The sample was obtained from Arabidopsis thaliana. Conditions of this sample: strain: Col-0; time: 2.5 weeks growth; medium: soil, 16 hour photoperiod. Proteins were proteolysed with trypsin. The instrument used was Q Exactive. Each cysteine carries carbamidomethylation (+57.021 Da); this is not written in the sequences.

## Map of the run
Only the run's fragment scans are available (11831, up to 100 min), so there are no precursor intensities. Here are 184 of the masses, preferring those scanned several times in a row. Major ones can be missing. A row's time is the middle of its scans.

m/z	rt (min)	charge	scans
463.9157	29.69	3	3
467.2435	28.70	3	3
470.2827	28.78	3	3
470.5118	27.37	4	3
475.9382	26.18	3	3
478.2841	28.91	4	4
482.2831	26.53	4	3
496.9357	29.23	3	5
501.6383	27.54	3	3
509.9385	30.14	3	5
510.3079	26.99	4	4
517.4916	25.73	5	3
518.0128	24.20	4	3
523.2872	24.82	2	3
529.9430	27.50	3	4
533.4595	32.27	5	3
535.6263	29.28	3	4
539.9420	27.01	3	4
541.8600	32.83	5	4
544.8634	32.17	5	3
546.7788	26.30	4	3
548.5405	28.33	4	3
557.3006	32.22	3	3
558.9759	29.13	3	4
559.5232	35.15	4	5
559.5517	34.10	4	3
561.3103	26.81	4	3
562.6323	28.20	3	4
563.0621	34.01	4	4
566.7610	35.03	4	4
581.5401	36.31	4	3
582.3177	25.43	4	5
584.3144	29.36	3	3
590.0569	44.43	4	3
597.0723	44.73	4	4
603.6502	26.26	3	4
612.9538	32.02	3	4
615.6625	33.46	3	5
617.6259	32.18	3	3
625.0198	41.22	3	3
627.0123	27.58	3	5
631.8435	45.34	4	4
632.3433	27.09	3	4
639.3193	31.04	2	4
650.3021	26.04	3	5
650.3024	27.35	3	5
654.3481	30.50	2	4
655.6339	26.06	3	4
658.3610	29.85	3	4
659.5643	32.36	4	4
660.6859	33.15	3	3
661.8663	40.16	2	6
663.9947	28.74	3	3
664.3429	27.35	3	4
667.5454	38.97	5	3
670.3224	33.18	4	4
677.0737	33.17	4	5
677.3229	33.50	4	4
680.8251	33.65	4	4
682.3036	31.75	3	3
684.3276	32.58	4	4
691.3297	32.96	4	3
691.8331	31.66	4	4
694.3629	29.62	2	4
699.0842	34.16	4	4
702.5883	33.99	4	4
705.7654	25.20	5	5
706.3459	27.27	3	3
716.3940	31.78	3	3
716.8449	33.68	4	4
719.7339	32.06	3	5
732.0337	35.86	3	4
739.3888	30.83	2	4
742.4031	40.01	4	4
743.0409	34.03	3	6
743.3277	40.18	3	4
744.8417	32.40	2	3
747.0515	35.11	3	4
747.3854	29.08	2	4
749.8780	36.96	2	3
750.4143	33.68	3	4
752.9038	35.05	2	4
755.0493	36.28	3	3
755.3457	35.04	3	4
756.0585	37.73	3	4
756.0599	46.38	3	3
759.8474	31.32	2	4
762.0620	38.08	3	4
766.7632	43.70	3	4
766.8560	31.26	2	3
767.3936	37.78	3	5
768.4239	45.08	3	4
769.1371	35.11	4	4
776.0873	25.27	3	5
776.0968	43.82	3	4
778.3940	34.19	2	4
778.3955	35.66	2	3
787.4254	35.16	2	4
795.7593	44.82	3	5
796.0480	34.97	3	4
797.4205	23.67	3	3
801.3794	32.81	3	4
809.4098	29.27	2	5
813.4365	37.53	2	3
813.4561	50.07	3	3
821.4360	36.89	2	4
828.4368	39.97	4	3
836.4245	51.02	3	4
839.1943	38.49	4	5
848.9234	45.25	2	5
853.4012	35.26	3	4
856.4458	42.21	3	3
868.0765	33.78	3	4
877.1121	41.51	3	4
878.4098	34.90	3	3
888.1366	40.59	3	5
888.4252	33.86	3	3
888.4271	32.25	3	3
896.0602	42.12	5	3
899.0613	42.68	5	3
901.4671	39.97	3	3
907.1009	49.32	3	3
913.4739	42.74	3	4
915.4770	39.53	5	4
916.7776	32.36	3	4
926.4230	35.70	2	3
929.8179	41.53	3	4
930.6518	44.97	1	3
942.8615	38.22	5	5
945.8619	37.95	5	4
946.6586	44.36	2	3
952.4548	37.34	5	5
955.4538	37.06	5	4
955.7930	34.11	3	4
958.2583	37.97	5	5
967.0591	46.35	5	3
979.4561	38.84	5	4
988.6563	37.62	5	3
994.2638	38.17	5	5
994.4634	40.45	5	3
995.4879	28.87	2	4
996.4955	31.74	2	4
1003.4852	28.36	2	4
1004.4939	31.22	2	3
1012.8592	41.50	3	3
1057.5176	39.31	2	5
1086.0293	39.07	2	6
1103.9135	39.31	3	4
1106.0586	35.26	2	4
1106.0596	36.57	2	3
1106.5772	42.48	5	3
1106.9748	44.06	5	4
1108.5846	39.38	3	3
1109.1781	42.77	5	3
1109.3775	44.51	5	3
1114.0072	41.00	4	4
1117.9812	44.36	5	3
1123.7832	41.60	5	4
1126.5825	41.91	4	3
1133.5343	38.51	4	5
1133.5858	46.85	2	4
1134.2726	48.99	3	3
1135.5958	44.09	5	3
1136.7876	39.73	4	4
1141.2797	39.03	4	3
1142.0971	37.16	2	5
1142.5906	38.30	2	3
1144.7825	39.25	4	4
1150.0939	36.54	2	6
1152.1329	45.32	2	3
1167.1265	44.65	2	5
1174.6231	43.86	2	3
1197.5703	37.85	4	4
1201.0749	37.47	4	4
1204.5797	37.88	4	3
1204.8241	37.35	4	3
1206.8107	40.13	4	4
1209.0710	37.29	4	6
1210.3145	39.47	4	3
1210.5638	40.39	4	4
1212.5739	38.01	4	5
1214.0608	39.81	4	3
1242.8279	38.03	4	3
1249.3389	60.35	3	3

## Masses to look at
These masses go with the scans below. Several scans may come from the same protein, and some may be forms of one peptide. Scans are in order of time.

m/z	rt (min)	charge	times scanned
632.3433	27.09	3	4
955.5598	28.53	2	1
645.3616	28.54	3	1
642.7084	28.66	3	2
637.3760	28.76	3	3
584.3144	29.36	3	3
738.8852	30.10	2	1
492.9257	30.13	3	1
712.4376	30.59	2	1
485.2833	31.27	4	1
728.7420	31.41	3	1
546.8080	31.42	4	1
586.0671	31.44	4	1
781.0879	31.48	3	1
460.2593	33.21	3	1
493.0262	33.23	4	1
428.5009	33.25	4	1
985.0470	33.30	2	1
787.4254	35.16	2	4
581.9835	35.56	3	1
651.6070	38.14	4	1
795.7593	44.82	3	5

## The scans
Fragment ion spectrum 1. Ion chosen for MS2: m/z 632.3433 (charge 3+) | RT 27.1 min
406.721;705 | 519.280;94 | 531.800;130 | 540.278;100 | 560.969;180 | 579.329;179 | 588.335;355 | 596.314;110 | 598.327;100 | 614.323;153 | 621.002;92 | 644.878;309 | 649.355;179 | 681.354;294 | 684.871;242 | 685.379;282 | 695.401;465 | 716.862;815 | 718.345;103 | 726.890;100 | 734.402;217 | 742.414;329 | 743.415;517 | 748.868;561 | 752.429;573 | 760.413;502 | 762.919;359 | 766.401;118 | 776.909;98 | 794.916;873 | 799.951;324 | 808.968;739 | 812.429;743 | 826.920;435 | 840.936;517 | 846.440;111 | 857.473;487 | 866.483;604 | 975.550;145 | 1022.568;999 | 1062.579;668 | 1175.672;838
Ions assigned:
m/z 519.280: y4
m/z 531.800: y9^2+
m/z 579.329: y10-H2O^2+
m/z 588.335: y10^2+
m/z 644.878: y11^2+
m/z 695.401: y12^2+
m/z 742.414: y6-H2O
m/z 743.415: y13-H2O^2+
m/z 752.429: y13^2+
m/z 760.413: y6
m/z 799.951: y14-H2O^2+
m/z 808.968: y14^2+
m/z 857.473: y15-H2O^2+
m/z 866.483: y15^2+
m/z 975.550: y8
m/z 1062.579: y9
m/z 1175.672: y10
Candidates:
1. YDLNTIISSKP[+15.9949]KDEKK (70%)
2. something unlisted (30%)

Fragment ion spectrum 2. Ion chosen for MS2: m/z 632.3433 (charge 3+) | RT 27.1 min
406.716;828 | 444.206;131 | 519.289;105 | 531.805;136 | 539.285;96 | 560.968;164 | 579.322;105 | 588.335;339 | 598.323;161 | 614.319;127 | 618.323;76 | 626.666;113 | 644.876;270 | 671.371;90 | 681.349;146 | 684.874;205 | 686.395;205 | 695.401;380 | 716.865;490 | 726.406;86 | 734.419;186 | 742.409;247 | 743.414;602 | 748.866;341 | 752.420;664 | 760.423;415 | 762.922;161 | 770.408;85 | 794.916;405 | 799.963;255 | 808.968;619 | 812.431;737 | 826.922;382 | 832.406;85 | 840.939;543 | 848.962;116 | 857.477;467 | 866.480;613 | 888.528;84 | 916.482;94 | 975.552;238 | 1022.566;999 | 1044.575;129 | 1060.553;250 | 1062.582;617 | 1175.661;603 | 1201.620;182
Ions assigned:
m/z 579.322: y10-H2O^2+
m/z 588.335: y10^2+
m/z 614.319: internal P[+15.9949]KDEK
m/z 626.666: prec-NH3^3+
m/z 644.876: y11^2+
m/z 686.395: y12-H2O^2+
m/z 695.401: y12^2+
m/z 742.409: y6-H2O
m/z 743.414: y13-H2O^2+
m/z 752.420: y13^2+
m/z 760.423: y6
m/z 799.963: y14-H2O^2+
m/z 808.968: y14^2+
m/z 857.477: y15-H2O^2+
m/z 866.480: y15^2+
m/z 888.528: y7
m/z 975.552: y8
m/z 1044.575: y9-H2O
m/z 1062.582: y9
m/z 1175.661: y10
Candidates:
1. YDLNTIISSKP[+15.9949]KDEKK (70%)
2. something unlisted (30%)

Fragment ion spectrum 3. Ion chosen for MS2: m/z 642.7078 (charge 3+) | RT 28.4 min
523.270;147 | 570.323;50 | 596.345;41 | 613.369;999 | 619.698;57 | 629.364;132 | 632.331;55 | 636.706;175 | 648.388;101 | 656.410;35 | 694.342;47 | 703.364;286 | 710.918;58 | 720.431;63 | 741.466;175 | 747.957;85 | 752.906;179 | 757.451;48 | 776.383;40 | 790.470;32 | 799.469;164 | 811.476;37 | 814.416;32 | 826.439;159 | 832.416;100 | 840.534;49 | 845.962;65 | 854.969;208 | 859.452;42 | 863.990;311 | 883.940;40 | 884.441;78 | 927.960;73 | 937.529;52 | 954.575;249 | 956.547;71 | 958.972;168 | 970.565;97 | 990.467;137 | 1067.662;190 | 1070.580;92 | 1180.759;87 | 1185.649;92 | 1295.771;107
Ions assigned: no ion series assigned
Candidates: no reliable match

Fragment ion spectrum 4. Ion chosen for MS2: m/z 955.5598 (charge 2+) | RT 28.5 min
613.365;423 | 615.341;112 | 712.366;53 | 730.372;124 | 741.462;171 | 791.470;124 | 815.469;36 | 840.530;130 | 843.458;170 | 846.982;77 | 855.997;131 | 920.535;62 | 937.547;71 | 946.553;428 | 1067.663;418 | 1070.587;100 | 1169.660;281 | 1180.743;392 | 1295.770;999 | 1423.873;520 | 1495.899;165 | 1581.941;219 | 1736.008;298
Ions assigned:
m/z 613.365: y5
m/z 615.341: b6
m/z 712.366: b7-H2O
m/z 730.372: b7
m/z 741.462: y6
m/z 791.470: y14^2+
m/z 815.469: a8
m/z 840.530: y7
m/z 843.458: b8
m/z 846.982: y15-H2O^2+
m/z 855.997: y15^2+
m/z 937.547: y8-NH3
m/z 946.553: prec-H2O^2+
m/z 1067.663: y9
m/z 1070.587: b10
m/z 1169.660: b11
m/z 1180.743: y10
m/z 1295.770: y11
m/z 1423.873: y12
m/z 1581.941: y14
m/z 1736.008: b16
Candidates:
1. AKESAKDIINVKPLIDR (99%)

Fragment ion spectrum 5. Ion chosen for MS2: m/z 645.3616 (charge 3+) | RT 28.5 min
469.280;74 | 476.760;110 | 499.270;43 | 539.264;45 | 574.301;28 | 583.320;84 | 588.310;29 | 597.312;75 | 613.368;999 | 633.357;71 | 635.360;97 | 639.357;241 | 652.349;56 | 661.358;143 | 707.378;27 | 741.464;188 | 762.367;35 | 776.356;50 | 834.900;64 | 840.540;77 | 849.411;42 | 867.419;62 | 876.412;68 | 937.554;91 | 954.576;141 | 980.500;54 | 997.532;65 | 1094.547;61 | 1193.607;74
Ions assigned:
m/z 469.280: y8-NH3^2+
m/z 539.264: b10-NH3^2+
m/z 588.310: b11-H2O^2+
m/z 597.312: b11^2+
m/z 613.368: y5
m/z 639.357: prec-H2O^3+
m/z 652.349: b12-H2O^2+
m/z 661.358: b12^2+
m/z 741.464: y6
m/z 840.540: y7
m/z 849.411: b8-H2O
m/z 867.419: b8
m/z 937.554: y8-NH3
m/z 954.576: y8
m/z 980.500: b9
m/z 1094.547: b10
m/z 1193.607: b11
Candidates:
1. AKESAKDIINVKPLIDR, carrying an aluminium ion in place of three protons (+23.958 Da) at an undetermined site (40%)
2. something unlisted (60%)

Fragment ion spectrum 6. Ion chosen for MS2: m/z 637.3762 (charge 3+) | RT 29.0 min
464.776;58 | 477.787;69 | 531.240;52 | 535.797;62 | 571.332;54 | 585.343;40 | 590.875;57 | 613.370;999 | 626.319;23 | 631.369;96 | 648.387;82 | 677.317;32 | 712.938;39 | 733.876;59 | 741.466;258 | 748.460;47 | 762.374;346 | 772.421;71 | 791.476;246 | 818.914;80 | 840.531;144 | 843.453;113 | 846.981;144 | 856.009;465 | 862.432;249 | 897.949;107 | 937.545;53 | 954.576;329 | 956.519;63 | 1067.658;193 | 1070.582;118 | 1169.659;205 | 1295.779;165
The same neutral mass as scan 4, in a different charge state and at about the same time. Shared peaks include that scan's b10, b11, y5, y6, y7, y9, y11 and y14^2+.
Ions assigned:
m/z 477.787: y8^2+
m/z 535.797: b10^2+
m/z 590.875: y10^2+
m/z 613.370: y5
m/z 631.369: prec-H2O^3+
m/z 648.387: y11^2+
m/z 741.466: y6
m/z 791.476: y14^2+
m/z 840.531: y7
m/z 843.453: b8
m/z 846.981: y15-H2O^2+
m/z 937.545: y8-NH3
m/z 954.576: y8
m/z 1067.658: y9
m/z 1070.582: b10
m/z 1169.659: b11
m/z 1295.779: y11
Candidates:
1. AKESAKDIINVKPLIDR (99%)

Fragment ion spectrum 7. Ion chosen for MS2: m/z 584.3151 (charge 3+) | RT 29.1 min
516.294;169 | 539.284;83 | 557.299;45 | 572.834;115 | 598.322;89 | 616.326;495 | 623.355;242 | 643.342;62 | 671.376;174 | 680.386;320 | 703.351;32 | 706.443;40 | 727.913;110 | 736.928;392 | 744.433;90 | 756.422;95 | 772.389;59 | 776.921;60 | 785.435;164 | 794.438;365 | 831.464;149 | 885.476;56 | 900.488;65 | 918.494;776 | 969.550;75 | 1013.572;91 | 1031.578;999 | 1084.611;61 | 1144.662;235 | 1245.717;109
Ions assigned:
m/z 516.294: y9^2+
m/z 572.834: y10^2+
m/z 598.322: y5-H2O
m/z 616.326: y5
m/z 623.355: y11^2+
m/z 671.376: y12-H2O^2+
m/z 680.386: y12^2+
m/z 727.913: y13-H2O^2+
m/z 736.928: y13^2+
m/z 744.433: y6
m/z 785.435: y14-H2O^2+
m/z 794.438: y14^2+
m/z 831.464: y7
m/z 900.488: y8-H2O
m/z 918.494: y8
m/z 1013.572: y9-H2O
m/z 1031.578: y9
m/z 1144.662: y10
m/z 1245.717: y11
Candidates:
1. YDLNTIISSKPKDEK (99%)

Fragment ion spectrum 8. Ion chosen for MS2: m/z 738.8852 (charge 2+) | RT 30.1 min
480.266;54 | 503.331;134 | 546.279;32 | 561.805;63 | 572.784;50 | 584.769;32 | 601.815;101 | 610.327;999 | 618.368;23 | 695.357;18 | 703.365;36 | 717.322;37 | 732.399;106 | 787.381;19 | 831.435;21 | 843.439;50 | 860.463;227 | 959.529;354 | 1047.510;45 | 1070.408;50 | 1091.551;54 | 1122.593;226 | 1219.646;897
Ions assigned:
m/z 480.266: y8^2+
m/z 503.331: y4
m/z 561.805: y9^2+
m/z 601.815: y10-NH3^2+
m/z 610.327: y10^2+
m/z 703.365: y11^2+
m/z 717.322: internal PYVQND
m/z 732.399: y6
m/z 843.439: y7-NH3
m/z 860.463: y7
m/z 959.529: y8
m/z 1122.593: y9
m/z 1219.646: y10
Candidates:
1. AWPYVQNDLRSK (99%)

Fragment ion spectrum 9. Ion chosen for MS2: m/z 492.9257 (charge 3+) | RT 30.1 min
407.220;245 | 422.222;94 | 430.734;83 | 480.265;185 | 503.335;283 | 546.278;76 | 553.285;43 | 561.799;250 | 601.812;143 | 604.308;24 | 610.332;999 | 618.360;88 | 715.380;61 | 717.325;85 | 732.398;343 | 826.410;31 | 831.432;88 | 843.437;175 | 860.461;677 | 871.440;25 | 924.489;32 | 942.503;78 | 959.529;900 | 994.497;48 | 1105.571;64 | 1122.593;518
Same neutral mass as scan 8, at another charge and at about the same time. Recurring here: that scan's y4, y6, y7, y8, y8^2+, y9, y9^2+ and y10^2+.
Ions assigned:
m/z 407.220: y10^3+
m/z 422.222: y7-NH3^2+
m/z 430.734: y7^2+
m/z 480.265: y8^2+
m/z 503.335: y4
m/z 553.285: y9-NH3^2+
m/z 561.799: y9^2+
m/z 601.812: y10-NH3^2+
m/z 610.332: y10^2+
m/z 618.360: y5
m/z 715.380: y6-NH3
m/z 717.325: internal PYVQND
m/z 732.398: y6
m/z 843.437: y7-NH3
m/z 860.461: y7
m/z 942.503: y8-NH3
m/z 959.529: y8
m/z 1105.571: y9-NH3
m/z 1122.593: y9
Candidates:
1. AWPYVQNDLRSK (99%)

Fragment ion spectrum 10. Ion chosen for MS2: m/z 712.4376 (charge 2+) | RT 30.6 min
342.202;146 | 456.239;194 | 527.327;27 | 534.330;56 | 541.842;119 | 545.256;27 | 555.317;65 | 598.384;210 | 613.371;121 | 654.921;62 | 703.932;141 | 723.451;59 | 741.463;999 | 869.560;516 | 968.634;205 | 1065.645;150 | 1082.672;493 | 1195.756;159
Ions assigned:
m/z 342.202: b3
m/z 456.239: b4
m/z 541.842: y9^2+
m/z 555.317: b5
m/z 598.384: y10^2+
m/z 654.921: y11^2+
m/z 703.932: prec-NH3^2+
m/z 723.451: y6-H2O
m/z 741.463: y6
m/z 869.560: y7
m/z 968.634: y8
m/z 1065.645: y9-NH3
m/z 1082.672: y9
m/z 1195.756: y10
Candidates:
1. DIINVKPLIDRK (99%)

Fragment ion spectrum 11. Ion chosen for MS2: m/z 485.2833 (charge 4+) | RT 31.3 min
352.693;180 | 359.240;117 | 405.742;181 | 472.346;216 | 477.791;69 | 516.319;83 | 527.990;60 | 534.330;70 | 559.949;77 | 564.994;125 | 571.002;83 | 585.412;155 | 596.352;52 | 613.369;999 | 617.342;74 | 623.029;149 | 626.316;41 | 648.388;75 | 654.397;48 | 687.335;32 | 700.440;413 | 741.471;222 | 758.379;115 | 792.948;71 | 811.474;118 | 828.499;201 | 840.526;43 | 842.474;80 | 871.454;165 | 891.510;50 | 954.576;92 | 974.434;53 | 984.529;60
Ions assigned:
m/z 477.791: y8^2+
m/z 516.319: y4
m/z 534.330: y9^2+
m/z 596.352: y5-NH3
m/z 613.369: y5
m/z 623.029: y16^3+
m/z 626.316: b6-NH3
m/z 648.388: y11^2+
m/z 741.471: y6
m/z 758.379: b7
m/z 840.526: y7
m/z 871.454: b8
m/z 954.576: y8
m/z 984.529: b9
Candidates:
1. AKES[+27.9949]AKDIINVKPLIDR (30%)
2. AKESAK[+27.9949]DIINVKPLIDR (30%)
3. AK[+27.9949]ESAKDIINVKPLIDR (20%)
4. [+27.9949]-AKESAKDIINVKPLIDR (5%)
Localization is not certain.

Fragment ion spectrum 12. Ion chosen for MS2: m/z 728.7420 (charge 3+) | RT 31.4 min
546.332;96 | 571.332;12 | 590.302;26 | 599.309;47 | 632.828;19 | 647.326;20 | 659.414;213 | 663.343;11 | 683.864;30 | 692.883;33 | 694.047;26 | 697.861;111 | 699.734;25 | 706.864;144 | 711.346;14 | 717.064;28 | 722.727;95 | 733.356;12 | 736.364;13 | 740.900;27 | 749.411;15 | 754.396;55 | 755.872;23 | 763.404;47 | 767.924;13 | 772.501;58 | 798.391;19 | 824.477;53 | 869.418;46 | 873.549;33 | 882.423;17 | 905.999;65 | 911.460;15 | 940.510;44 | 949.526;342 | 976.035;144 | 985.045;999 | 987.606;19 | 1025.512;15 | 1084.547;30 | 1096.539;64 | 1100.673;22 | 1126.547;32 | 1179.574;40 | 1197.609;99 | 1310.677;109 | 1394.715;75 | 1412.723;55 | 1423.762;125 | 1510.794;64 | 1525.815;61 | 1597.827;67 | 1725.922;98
Ions assigned:
m/z 546.332: y5
m/z 590.302: b10-H2O^2+
m/z 599.309: b10^2+
m/z 647.326: b11-H2O^2+
m/z 659.414: y6
m/z 697.861: b12-H2O^2+
m/z 699.734: y18^3+
m/z 706.864: b12^2+
m/z 722.727: prec-H2O^3+
m/z 754.396: b13-H2O^2+
m/z 763.404: b13^2+
m/z 767.924: y13^2+
m/z 772.501: y7
m/z 824.477: y14^2+
m/z 873.549: y8
m/z 905.999: y15^2+
m/z 940.510: y16-H2O^2+
m/z 949.526: y16^2+
m/z 976.035: y17-H2O^2+
m/z 985.045: y17^2+
m/z 1084.547: b9
m/z 1100.673: y10
m/z 1197.609: b10
m/z 1394.715: b12-H2O
m/z 1412.723: b12
m/z 1525.815: b13
m/z 1725.922: b15
Candidates:
1. SKASYLRYDLNTIISSKPK (99%)

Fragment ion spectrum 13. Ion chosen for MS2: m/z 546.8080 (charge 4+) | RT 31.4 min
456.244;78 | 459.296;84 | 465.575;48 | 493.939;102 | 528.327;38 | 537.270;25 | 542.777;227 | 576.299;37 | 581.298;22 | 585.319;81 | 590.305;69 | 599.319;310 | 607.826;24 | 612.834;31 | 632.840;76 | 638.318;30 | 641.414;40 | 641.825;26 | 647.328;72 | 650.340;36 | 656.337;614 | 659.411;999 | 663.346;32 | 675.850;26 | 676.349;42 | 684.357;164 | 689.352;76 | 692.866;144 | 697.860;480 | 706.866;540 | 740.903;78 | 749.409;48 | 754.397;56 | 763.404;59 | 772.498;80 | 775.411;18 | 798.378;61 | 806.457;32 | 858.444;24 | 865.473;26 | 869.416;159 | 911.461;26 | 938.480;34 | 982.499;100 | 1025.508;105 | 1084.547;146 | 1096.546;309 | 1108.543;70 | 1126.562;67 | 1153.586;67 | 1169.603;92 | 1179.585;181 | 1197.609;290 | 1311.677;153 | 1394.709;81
The same neutral mass as scan 12, in a different charge state and at about the same time. The peaks in common include scan 12's b9, b10^2+, b12^2+, b13^2+, y6 and y7.
Ions assigned:
m/z 459.296: y4
m/z 537.270: b5
m/z 542.777: b9^2+
m/z 590.305: b10-H2O^2+
m/z 599.319: b10^2+
m/z 647.328: b11-H2O^2+
m/z 656.337: b11^2+
m/z 659.411: y6
m/z 697.860: b12-H2O^2+
m/z 706.866: b12^2+
m/z 754.397: b13-H2O^2+
m/z 763.404: b13^2+
m/z 772.498: y7
m/z 806.457: b7
m/z 1084.547: b9
m/z 1311.677: b11
m/z 1394.709: b12-H2O
Candidates:
1. SKASYLRYDLNTIISSKPK (99%)

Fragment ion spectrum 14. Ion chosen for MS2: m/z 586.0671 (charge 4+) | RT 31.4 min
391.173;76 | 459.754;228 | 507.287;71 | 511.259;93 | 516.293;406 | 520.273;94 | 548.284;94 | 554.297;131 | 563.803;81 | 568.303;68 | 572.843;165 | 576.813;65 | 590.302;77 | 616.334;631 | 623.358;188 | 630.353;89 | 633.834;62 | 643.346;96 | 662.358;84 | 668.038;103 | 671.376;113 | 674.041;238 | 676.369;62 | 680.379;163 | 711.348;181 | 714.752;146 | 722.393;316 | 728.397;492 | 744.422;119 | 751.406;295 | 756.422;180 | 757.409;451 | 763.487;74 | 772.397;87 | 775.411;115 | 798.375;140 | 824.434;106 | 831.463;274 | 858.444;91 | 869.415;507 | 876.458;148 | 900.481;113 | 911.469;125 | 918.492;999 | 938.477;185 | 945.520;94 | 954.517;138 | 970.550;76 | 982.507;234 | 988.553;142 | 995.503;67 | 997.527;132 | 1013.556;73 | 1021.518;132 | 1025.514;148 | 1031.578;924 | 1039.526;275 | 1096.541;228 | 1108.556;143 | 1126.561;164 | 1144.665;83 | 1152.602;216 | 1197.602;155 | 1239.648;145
Compared with scan 7, the neutral mass is about 590.32 Da heavier. The peaks in common include that scan's y7, y8, y9, y9^2+, y10, y10^2+, y11^2+ and y12^2+.
Ions assigned:
m/z 459.754: y8^2+
m/z 507.287: y9-H2O^2+
m/z 516.293: y9^2+
m/z 548.284: internal LRYD
m/z 572.843: y10^2+
m/z 590.302: b10-H2O^2+
m/z 616.334: y5
m/z 623.358: y11^2+
m/z 671.376: y12-H2O^2+
m/z 674.041: y17^3+
m/z 680.379: y12^2+
m/z 728.397: y18^3+
m/z 744.422: y6
m/z 757.409: y19^3+
m/z 831.463: y7
m/z 869.415: b7
m/z 900.481: y8-H2O
m/z 918.492: y8
m/z 945.520: y16-NH3^2+
m/z 982.507: b8
m/z 1013.556: y9-H2O
m/z 1031.578: y9
m/z 1096.541: b9
m/z 1144.665: y10
m/z 1197.602: b10
Candidates:
1. ASYLRYDLNTIISSKPKDEK (99%)

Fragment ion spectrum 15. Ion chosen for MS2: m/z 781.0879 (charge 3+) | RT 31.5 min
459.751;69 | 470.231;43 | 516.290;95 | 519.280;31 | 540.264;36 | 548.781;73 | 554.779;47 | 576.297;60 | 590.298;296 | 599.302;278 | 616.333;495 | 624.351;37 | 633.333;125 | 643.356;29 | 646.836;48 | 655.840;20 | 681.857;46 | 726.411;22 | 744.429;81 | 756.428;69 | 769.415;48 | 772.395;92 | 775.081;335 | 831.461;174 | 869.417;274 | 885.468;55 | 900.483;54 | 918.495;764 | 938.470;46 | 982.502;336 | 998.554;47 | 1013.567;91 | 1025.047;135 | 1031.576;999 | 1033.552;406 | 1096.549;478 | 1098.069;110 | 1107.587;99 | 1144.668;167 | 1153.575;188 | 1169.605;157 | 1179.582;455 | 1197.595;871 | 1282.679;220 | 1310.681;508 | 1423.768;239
The same neutral mass as scan 14, at another charge and at about the same time. Recurring here: that scan's y5, y6, y7, y8, y8^2+, y9, y9^2+ and y10.
Ions assigned:
m/z 459.751: y8^2+
m/z 516.290: y9^2+
m/z 519.280: y4
m/z 540.264: b9-NH3^2+
m/z 548.781: b9^2+
m/z 590.298: b10-H2O^2+
m/z 599.302: b10^2+
m/z 616.333: y5
m/z 646.836: b11-H2O^2+
m/z 655.840: b11^2+
m/z 726.411: y6-H2O
m/z 744.429: y6
m/z 775.081: prec-H2O^3+
m/z 831.461: y7
m/z 869.417: b7
m/z 900.483: y8-H2O
m/z 918.495: y8
m/z 982.502: b8
m/z 1013.567: y9-H2O
m/z 1025.047: b18-NH3^2+
m/z 1031.576: y9
m/z 1033.552: b18^2+
m/z 1096.549: b9
m/z 1098.069: b19^2+
m/z 1144.668: y10
m/z 1169.605: a10
m/z 1179.582: b10-H2O
m/z 1197.595: b10
m/z 1282.679: a11
m/z 1310.681: b11
m/z 1423.768: b12
Candidates:
1. ASYLRYDLNTIISSKPKDEK (99%)

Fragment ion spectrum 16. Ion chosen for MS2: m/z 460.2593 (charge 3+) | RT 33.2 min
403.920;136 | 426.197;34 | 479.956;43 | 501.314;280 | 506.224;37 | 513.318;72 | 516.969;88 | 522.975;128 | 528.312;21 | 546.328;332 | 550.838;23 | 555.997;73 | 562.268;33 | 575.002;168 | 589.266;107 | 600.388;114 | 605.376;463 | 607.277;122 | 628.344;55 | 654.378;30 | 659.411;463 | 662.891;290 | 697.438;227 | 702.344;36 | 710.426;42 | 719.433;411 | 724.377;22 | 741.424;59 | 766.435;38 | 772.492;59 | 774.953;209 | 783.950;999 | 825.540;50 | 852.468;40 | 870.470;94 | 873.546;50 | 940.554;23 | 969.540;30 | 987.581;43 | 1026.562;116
Compared with scan 7, the neutral mass is about 372.17 Da lighter. Shifted by that mass, divided by the ion's charge: scan 7's y8 to 546.328 (y5 here), y9 to 659.411 (y6 here), y10 to 772.492 (y7 here), y11 to 873.546 (y8 here), y13^2+ to 550.838 (y10^2+ here).
Ions assigned:
m/z 506.224: b4
m/z 528.312: y5-H2O
m/z 546.328: y5
m/z 550.838: y10^2+
m/z 589.266: b5-H2O
m/z 607.277: b5
m/z 659.411: y6
m/z 702.344: b6-H2O
m/z 772.492: y7
m/z 873.546: y8
m/z 987.581: y9
Candidates:
1. YDLNTIISSKPK (99%)

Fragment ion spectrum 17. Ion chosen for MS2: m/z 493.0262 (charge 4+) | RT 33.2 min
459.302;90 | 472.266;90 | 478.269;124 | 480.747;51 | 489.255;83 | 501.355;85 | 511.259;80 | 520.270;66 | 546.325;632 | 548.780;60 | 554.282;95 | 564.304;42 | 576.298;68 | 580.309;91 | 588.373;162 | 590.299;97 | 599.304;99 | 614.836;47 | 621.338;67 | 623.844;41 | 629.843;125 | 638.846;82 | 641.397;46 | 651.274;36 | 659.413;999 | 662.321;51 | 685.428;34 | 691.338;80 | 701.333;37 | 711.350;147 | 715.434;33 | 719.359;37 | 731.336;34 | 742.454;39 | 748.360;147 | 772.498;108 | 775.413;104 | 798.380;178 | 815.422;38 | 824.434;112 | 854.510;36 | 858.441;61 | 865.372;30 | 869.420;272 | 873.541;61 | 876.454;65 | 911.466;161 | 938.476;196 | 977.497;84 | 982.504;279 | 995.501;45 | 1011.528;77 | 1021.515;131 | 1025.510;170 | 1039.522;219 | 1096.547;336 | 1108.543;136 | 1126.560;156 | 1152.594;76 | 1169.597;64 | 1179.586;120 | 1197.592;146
Relative to scan 13, the neutral mass is about 215.13 Da lighter. Shared peaks include that scan's y4, y6 and y7. Moved by the same mass, divided by the ion's charge: that scan's b9 to 869.420 (b7 here), b11 to 1096.547 (b9 here), b11^2+ to 548.780 (b9^2+ here), b12^2+ to 599.304 (b10^2+ here).
Ions assigned:
m/z 459.302: y4
m/z 546.325: y5
m/z 548.780: b9^2+
m/z 590.299: b10-H2O^2+
m/z 599.304: b10^2+
m/z 641.397: y6-H2O
m/z 659.413: y6
m/z 772.498: y7
m/z 869.420: b7
m/z 873.541: y8
m/z 982.504: b8
m/z 1096.547: b9
m/z 1169.597: a10
m/z 1179.586: b10-H2O
m/z 1197.592: b10
Candidates:
1. ASYLRYDLNTIISSKPK (90%)

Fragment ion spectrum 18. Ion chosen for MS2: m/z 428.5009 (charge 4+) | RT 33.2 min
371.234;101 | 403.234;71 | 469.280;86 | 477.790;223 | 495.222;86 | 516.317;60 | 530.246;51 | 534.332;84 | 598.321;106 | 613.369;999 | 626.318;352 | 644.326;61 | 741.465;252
Against scan 4, the neutral mass is about 199.13 Da lighter. Recurring here: scan 4's y5 and y6. Moved by the same mass: that scan's b8 to 644.326 (b6 here).
Ions assigned:
m/z 371.234: y6^2+
m/z 403.234: y3
m/z 469.280: y8-NH3^2+
m/z 477.790: y8^2+
m/z 516.317: y4
m/z 534.332: y9^2+
m/z 613.369: y5
m/z 626.318: b6-H2O
m/z 644.326: b6
m/z 741.465: y6
Candidates:
1. ESAKDIINVKPLIDR (90%)

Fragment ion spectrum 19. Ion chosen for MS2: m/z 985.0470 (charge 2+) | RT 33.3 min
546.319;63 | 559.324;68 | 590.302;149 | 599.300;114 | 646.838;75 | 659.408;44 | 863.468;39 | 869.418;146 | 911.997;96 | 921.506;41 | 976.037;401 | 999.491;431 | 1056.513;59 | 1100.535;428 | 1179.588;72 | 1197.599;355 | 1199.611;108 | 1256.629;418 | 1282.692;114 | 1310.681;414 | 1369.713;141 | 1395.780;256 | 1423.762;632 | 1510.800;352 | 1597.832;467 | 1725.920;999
The same neutral mass as scan 17, in a different charge state and at about the same time. Recurring here: scan 17's b7, b10, b10^2+, y5 and y6.
Ions assigned:
m/z 546.319: y5
m/z 590.302: b10-H2O^2+
m/z 599.300: b10^2+
m/z 646.838: b11-H2O^2+
m/z 659.408: y6
m/z 863.468: b15^2+
m/z 869.418: b7
m/z 911.997: b16^2+
m/z 976.037: prec-H2O^2+
m/z 1179.588: b10-H2O
m/z 1197.599: b10
m/z 1282.692: a11
m/z 1310.681: b11
m/z 1423.762: b12
m/z 1510.800: b13
m/z 1597.832: b14
m/z 1725.920: b15
Candidates:
1. ASYLRYDLNTIISSKPK (99%)
Further peaks fit a co-eluting peptide: AIVNSDLGVTPNNDGDVIR/2 at m/z 985.01, with y5 559.324, y9 999.491, y10 1100.535, y11 1199.611, y12 1256.629, y13 1369.713

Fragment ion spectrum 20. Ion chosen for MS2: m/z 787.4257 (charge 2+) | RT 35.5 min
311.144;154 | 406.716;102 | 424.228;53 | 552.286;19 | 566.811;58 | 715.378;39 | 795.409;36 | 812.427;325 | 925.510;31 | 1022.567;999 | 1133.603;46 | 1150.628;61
Ions assigned:
m/z 311.144: b2
m/z 406.716: y8^2+
m/z 424.228: b3
m/z 552.286: b4
m/z 566.811: y11-H2O^2+
m/z 715.378: y7
m/z 795.409: y8-NH3
m/z 812.427: y8
m/z 925.510: y9
m/z 1022.567: y10
m/z 1133.603: y11-NH3
m/z 1150.628: y11
Candidates:
1. FYLQPLPPTEAAAR (90%)

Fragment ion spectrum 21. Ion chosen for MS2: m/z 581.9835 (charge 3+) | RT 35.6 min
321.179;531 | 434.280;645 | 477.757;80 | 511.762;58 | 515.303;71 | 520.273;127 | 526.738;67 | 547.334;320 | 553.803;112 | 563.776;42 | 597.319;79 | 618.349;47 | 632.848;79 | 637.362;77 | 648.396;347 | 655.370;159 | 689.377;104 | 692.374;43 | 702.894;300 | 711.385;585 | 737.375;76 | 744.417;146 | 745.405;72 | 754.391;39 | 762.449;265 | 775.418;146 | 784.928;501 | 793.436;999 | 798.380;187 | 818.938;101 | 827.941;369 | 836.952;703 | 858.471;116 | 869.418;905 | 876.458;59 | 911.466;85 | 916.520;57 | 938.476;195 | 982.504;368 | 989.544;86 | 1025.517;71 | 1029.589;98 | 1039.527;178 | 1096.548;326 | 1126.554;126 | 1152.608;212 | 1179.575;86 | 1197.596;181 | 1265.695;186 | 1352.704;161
Against scan 17, the neutral mass is about 225.15 Da lighter. Recurring here: scan 17's b7, b8, b9 and b10. Moved by the same mass: scan 17's y5 to 321.179 (y3 here), y8 to 648.396 (y6 here).
Ions assigned:
m/z 321.179: y3
m/z 648.396: y6
m/z 702.894: y12-H2O^2+
m/z 754.391: b6
m/z 784.928: y13-NH3^2+
m/z 793.436: y13^2+
m/z 827.941: y14-H2O^2+
m/z 836.952: y14^2+
m/z 869.418: b7
m/z 982.504: b8
m/z 1096.548: b9
m/z 1179.575: b10-H2O
m/z 1197.596: b10
Candidates:
1. ASYLRYDLNTIISSK (99%)

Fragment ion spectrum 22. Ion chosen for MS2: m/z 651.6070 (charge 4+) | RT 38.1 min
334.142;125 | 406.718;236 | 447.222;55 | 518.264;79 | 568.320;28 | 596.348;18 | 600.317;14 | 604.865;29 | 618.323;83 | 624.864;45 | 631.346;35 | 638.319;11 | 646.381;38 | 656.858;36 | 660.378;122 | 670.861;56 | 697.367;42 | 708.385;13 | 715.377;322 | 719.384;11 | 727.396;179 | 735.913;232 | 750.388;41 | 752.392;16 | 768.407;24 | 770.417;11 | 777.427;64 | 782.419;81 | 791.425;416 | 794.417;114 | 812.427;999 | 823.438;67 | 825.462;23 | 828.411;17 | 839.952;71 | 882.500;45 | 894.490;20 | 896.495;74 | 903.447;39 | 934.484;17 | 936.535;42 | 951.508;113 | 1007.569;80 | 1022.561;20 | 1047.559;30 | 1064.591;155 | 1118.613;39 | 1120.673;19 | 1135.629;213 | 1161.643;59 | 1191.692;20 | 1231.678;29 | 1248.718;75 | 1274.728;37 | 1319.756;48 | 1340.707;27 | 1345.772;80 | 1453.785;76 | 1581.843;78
Against scan 20, the neutral mass is about 1029.56 Da heavier. Shared peaks include that scan's y7, y8, y8^2+ and y10. Shifted by that mass: that scan's b2 to 1340.707 (b11 here), b3 to 1453.785 (b12 here), b4 to 1581.843 (b13 here).
Ions assigned:
m/z 334.142: b3
m/z 406.718: y8^2+
m/z 447.222: b4
m/z 518.264: b5
m/z 568.320: y20^4+
m/z 600.317: y6-H2O
m/z 618.323: y6
m/z 631.346: b6
m/z 670.861: b11^2+
m/z 697.367: y7-H2O
m/z 715.377: y7
m/z 727.396: b12^2+
m/z 782.419: b13-H2O^2+
m/z 791.425: b13^2+
m/z 794.417: y8-H2O
m/z 812.427: y8
m/z 839.952: b14^2+
m/z 896.495: b15^2+
m/z 1022.561: y10
m/z 1135.629: y20^2+
m/z 1340.707: b11
m/z 1453.785: b12
m/z 1581.843: b13
Candidates:
1. DFALALKDRFYLQPLPPTEAAAR (99%)

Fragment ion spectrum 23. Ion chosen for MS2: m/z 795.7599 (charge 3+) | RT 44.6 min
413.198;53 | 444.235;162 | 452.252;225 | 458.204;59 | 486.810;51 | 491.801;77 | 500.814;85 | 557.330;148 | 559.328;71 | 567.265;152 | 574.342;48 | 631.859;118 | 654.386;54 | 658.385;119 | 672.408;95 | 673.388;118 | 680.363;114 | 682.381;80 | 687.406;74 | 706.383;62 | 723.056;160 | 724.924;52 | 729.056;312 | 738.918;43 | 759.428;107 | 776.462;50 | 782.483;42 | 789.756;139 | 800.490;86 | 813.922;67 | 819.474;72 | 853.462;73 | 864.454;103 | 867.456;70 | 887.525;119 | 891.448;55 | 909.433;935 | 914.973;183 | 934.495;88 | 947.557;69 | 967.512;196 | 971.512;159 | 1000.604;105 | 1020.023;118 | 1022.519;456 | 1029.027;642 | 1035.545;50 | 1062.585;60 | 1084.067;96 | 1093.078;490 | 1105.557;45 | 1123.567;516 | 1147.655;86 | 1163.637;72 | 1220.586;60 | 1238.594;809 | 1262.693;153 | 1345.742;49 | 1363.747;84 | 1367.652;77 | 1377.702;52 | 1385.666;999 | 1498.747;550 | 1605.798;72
Ions assigned:
m/z 452.252: y4
m/z 491.801: b9-H2O^2+
m/z 500.814: b9^2+
m/z 557.330: b5
m/z 574.342: b10^2+
m/z 631.859: b11^2+
m/z 658.385: b6
m/z 680.363: y6
m/z 682.381: b12^2+
m/z 729.056: y19^3+
m/z 738.918: b13^2+
m/z 759.428: b7
m/z 789.756: prec-H2O^3+
m/z 813.922: y14^2+
m/z 853.462: b15^2+
m/z 864.454: y15^2+
m/z 887.525: b8
m/z 909.433: y8
m/z 914.973: y16^2+
m/z 967.512: b17^2+
m/z 971.512: y17^2+
m/z 1000.604: b9
m/z 1020.023: y18-H2O^2+
m/z 1022.519: y9
m/z 1029.027: y18^2+
m/z 1084.067: y19-H2O^2+
m/z 1093.078: y19^2+
m/z 1105.557: y10-H2O
m/z 1123.567: y10
m/z 1220.586: y11-H2O
m/z 1238.594: y11
m/z 1262.693: b11
m/z 1345.742: b12-H2O
m/z 1363.747: b12
m/z 1367.652: y12-H2O
m/z 1385.666: y12
m/z 1498.747: y13
Candidates:
1. SLKDLTTKLFDTIDNLDYAAK (99%)

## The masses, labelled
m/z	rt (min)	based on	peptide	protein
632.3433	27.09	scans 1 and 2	YDLNTIISSKP[+15.9949]KDEKK (uncertain)	PSBQ1, if the peptide is right
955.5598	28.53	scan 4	AKESAKDIINVKPLIDR	PSBQ1
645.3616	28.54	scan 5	AKESAKDIINVKPLIDR plus an aluminium ion in place of three protons (+23.958 Da), site not determined (only a guess)	PSBQ1, if the peptide is right
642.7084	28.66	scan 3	unassigned	-
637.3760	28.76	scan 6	AKESAKDIINVKPLIDR	PSBQ1
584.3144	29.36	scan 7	YDLNTIISSKPKDEK	PSBQ1
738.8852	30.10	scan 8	AWPYVQNDLRSK	PSBQ1
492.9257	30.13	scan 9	AWPYVQNDLRSK	PSBQ1
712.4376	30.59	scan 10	DIINVKPLIDRK	PSBQ1
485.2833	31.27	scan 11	AKES[+27.9949]AKDIINVKPLIDR (site uncertain)	PSBQ1
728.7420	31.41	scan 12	SKASYLRYDLNTIISSKPK	PSBQ1
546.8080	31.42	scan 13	SKASYLRYDLNTIISSKPK	PSBQ1
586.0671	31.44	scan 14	ASYLRYDLNTIISSKPKDEK	PSBQ1
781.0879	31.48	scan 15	ASYLRYDLNTIISSKPKDEK	PSBQ1
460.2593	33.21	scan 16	YDLNTIISSKPK	PSBQ1
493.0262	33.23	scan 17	ASYLRYDLNTIISSKPK	PSBQ1
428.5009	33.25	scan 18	ESAKDIINVKPLIDR	PSBQ1
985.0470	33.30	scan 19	ASYLRYDLNTIISSKPK	PSBQ1
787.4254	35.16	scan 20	FYLQPLPPTEAAAR	PSBQ1
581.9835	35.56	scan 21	ASYLRYDLNTIISSK	PSBQ1
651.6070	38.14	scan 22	DFALALKDRFYLQPLPPTEAAAR	PSBQ1
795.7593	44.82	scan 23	SLKDLTTKLFDTIDNLDYAAK	PSBQ1

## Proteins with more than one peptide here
- Scans 4, 6, 7, 8, 9, 10, 11, 12, 13, 14, 15, 16, 17, 18, 19, 20, 21, 22 and 23: 13 peptides of Oxygen-evolving enhancer protein 3-1, chloroplastic (PSBQ1, Q9XFT3). These scans cover residues 104-176 and 178-198 of its 224 residues. Scans 1, 2 and 5 may belong here too.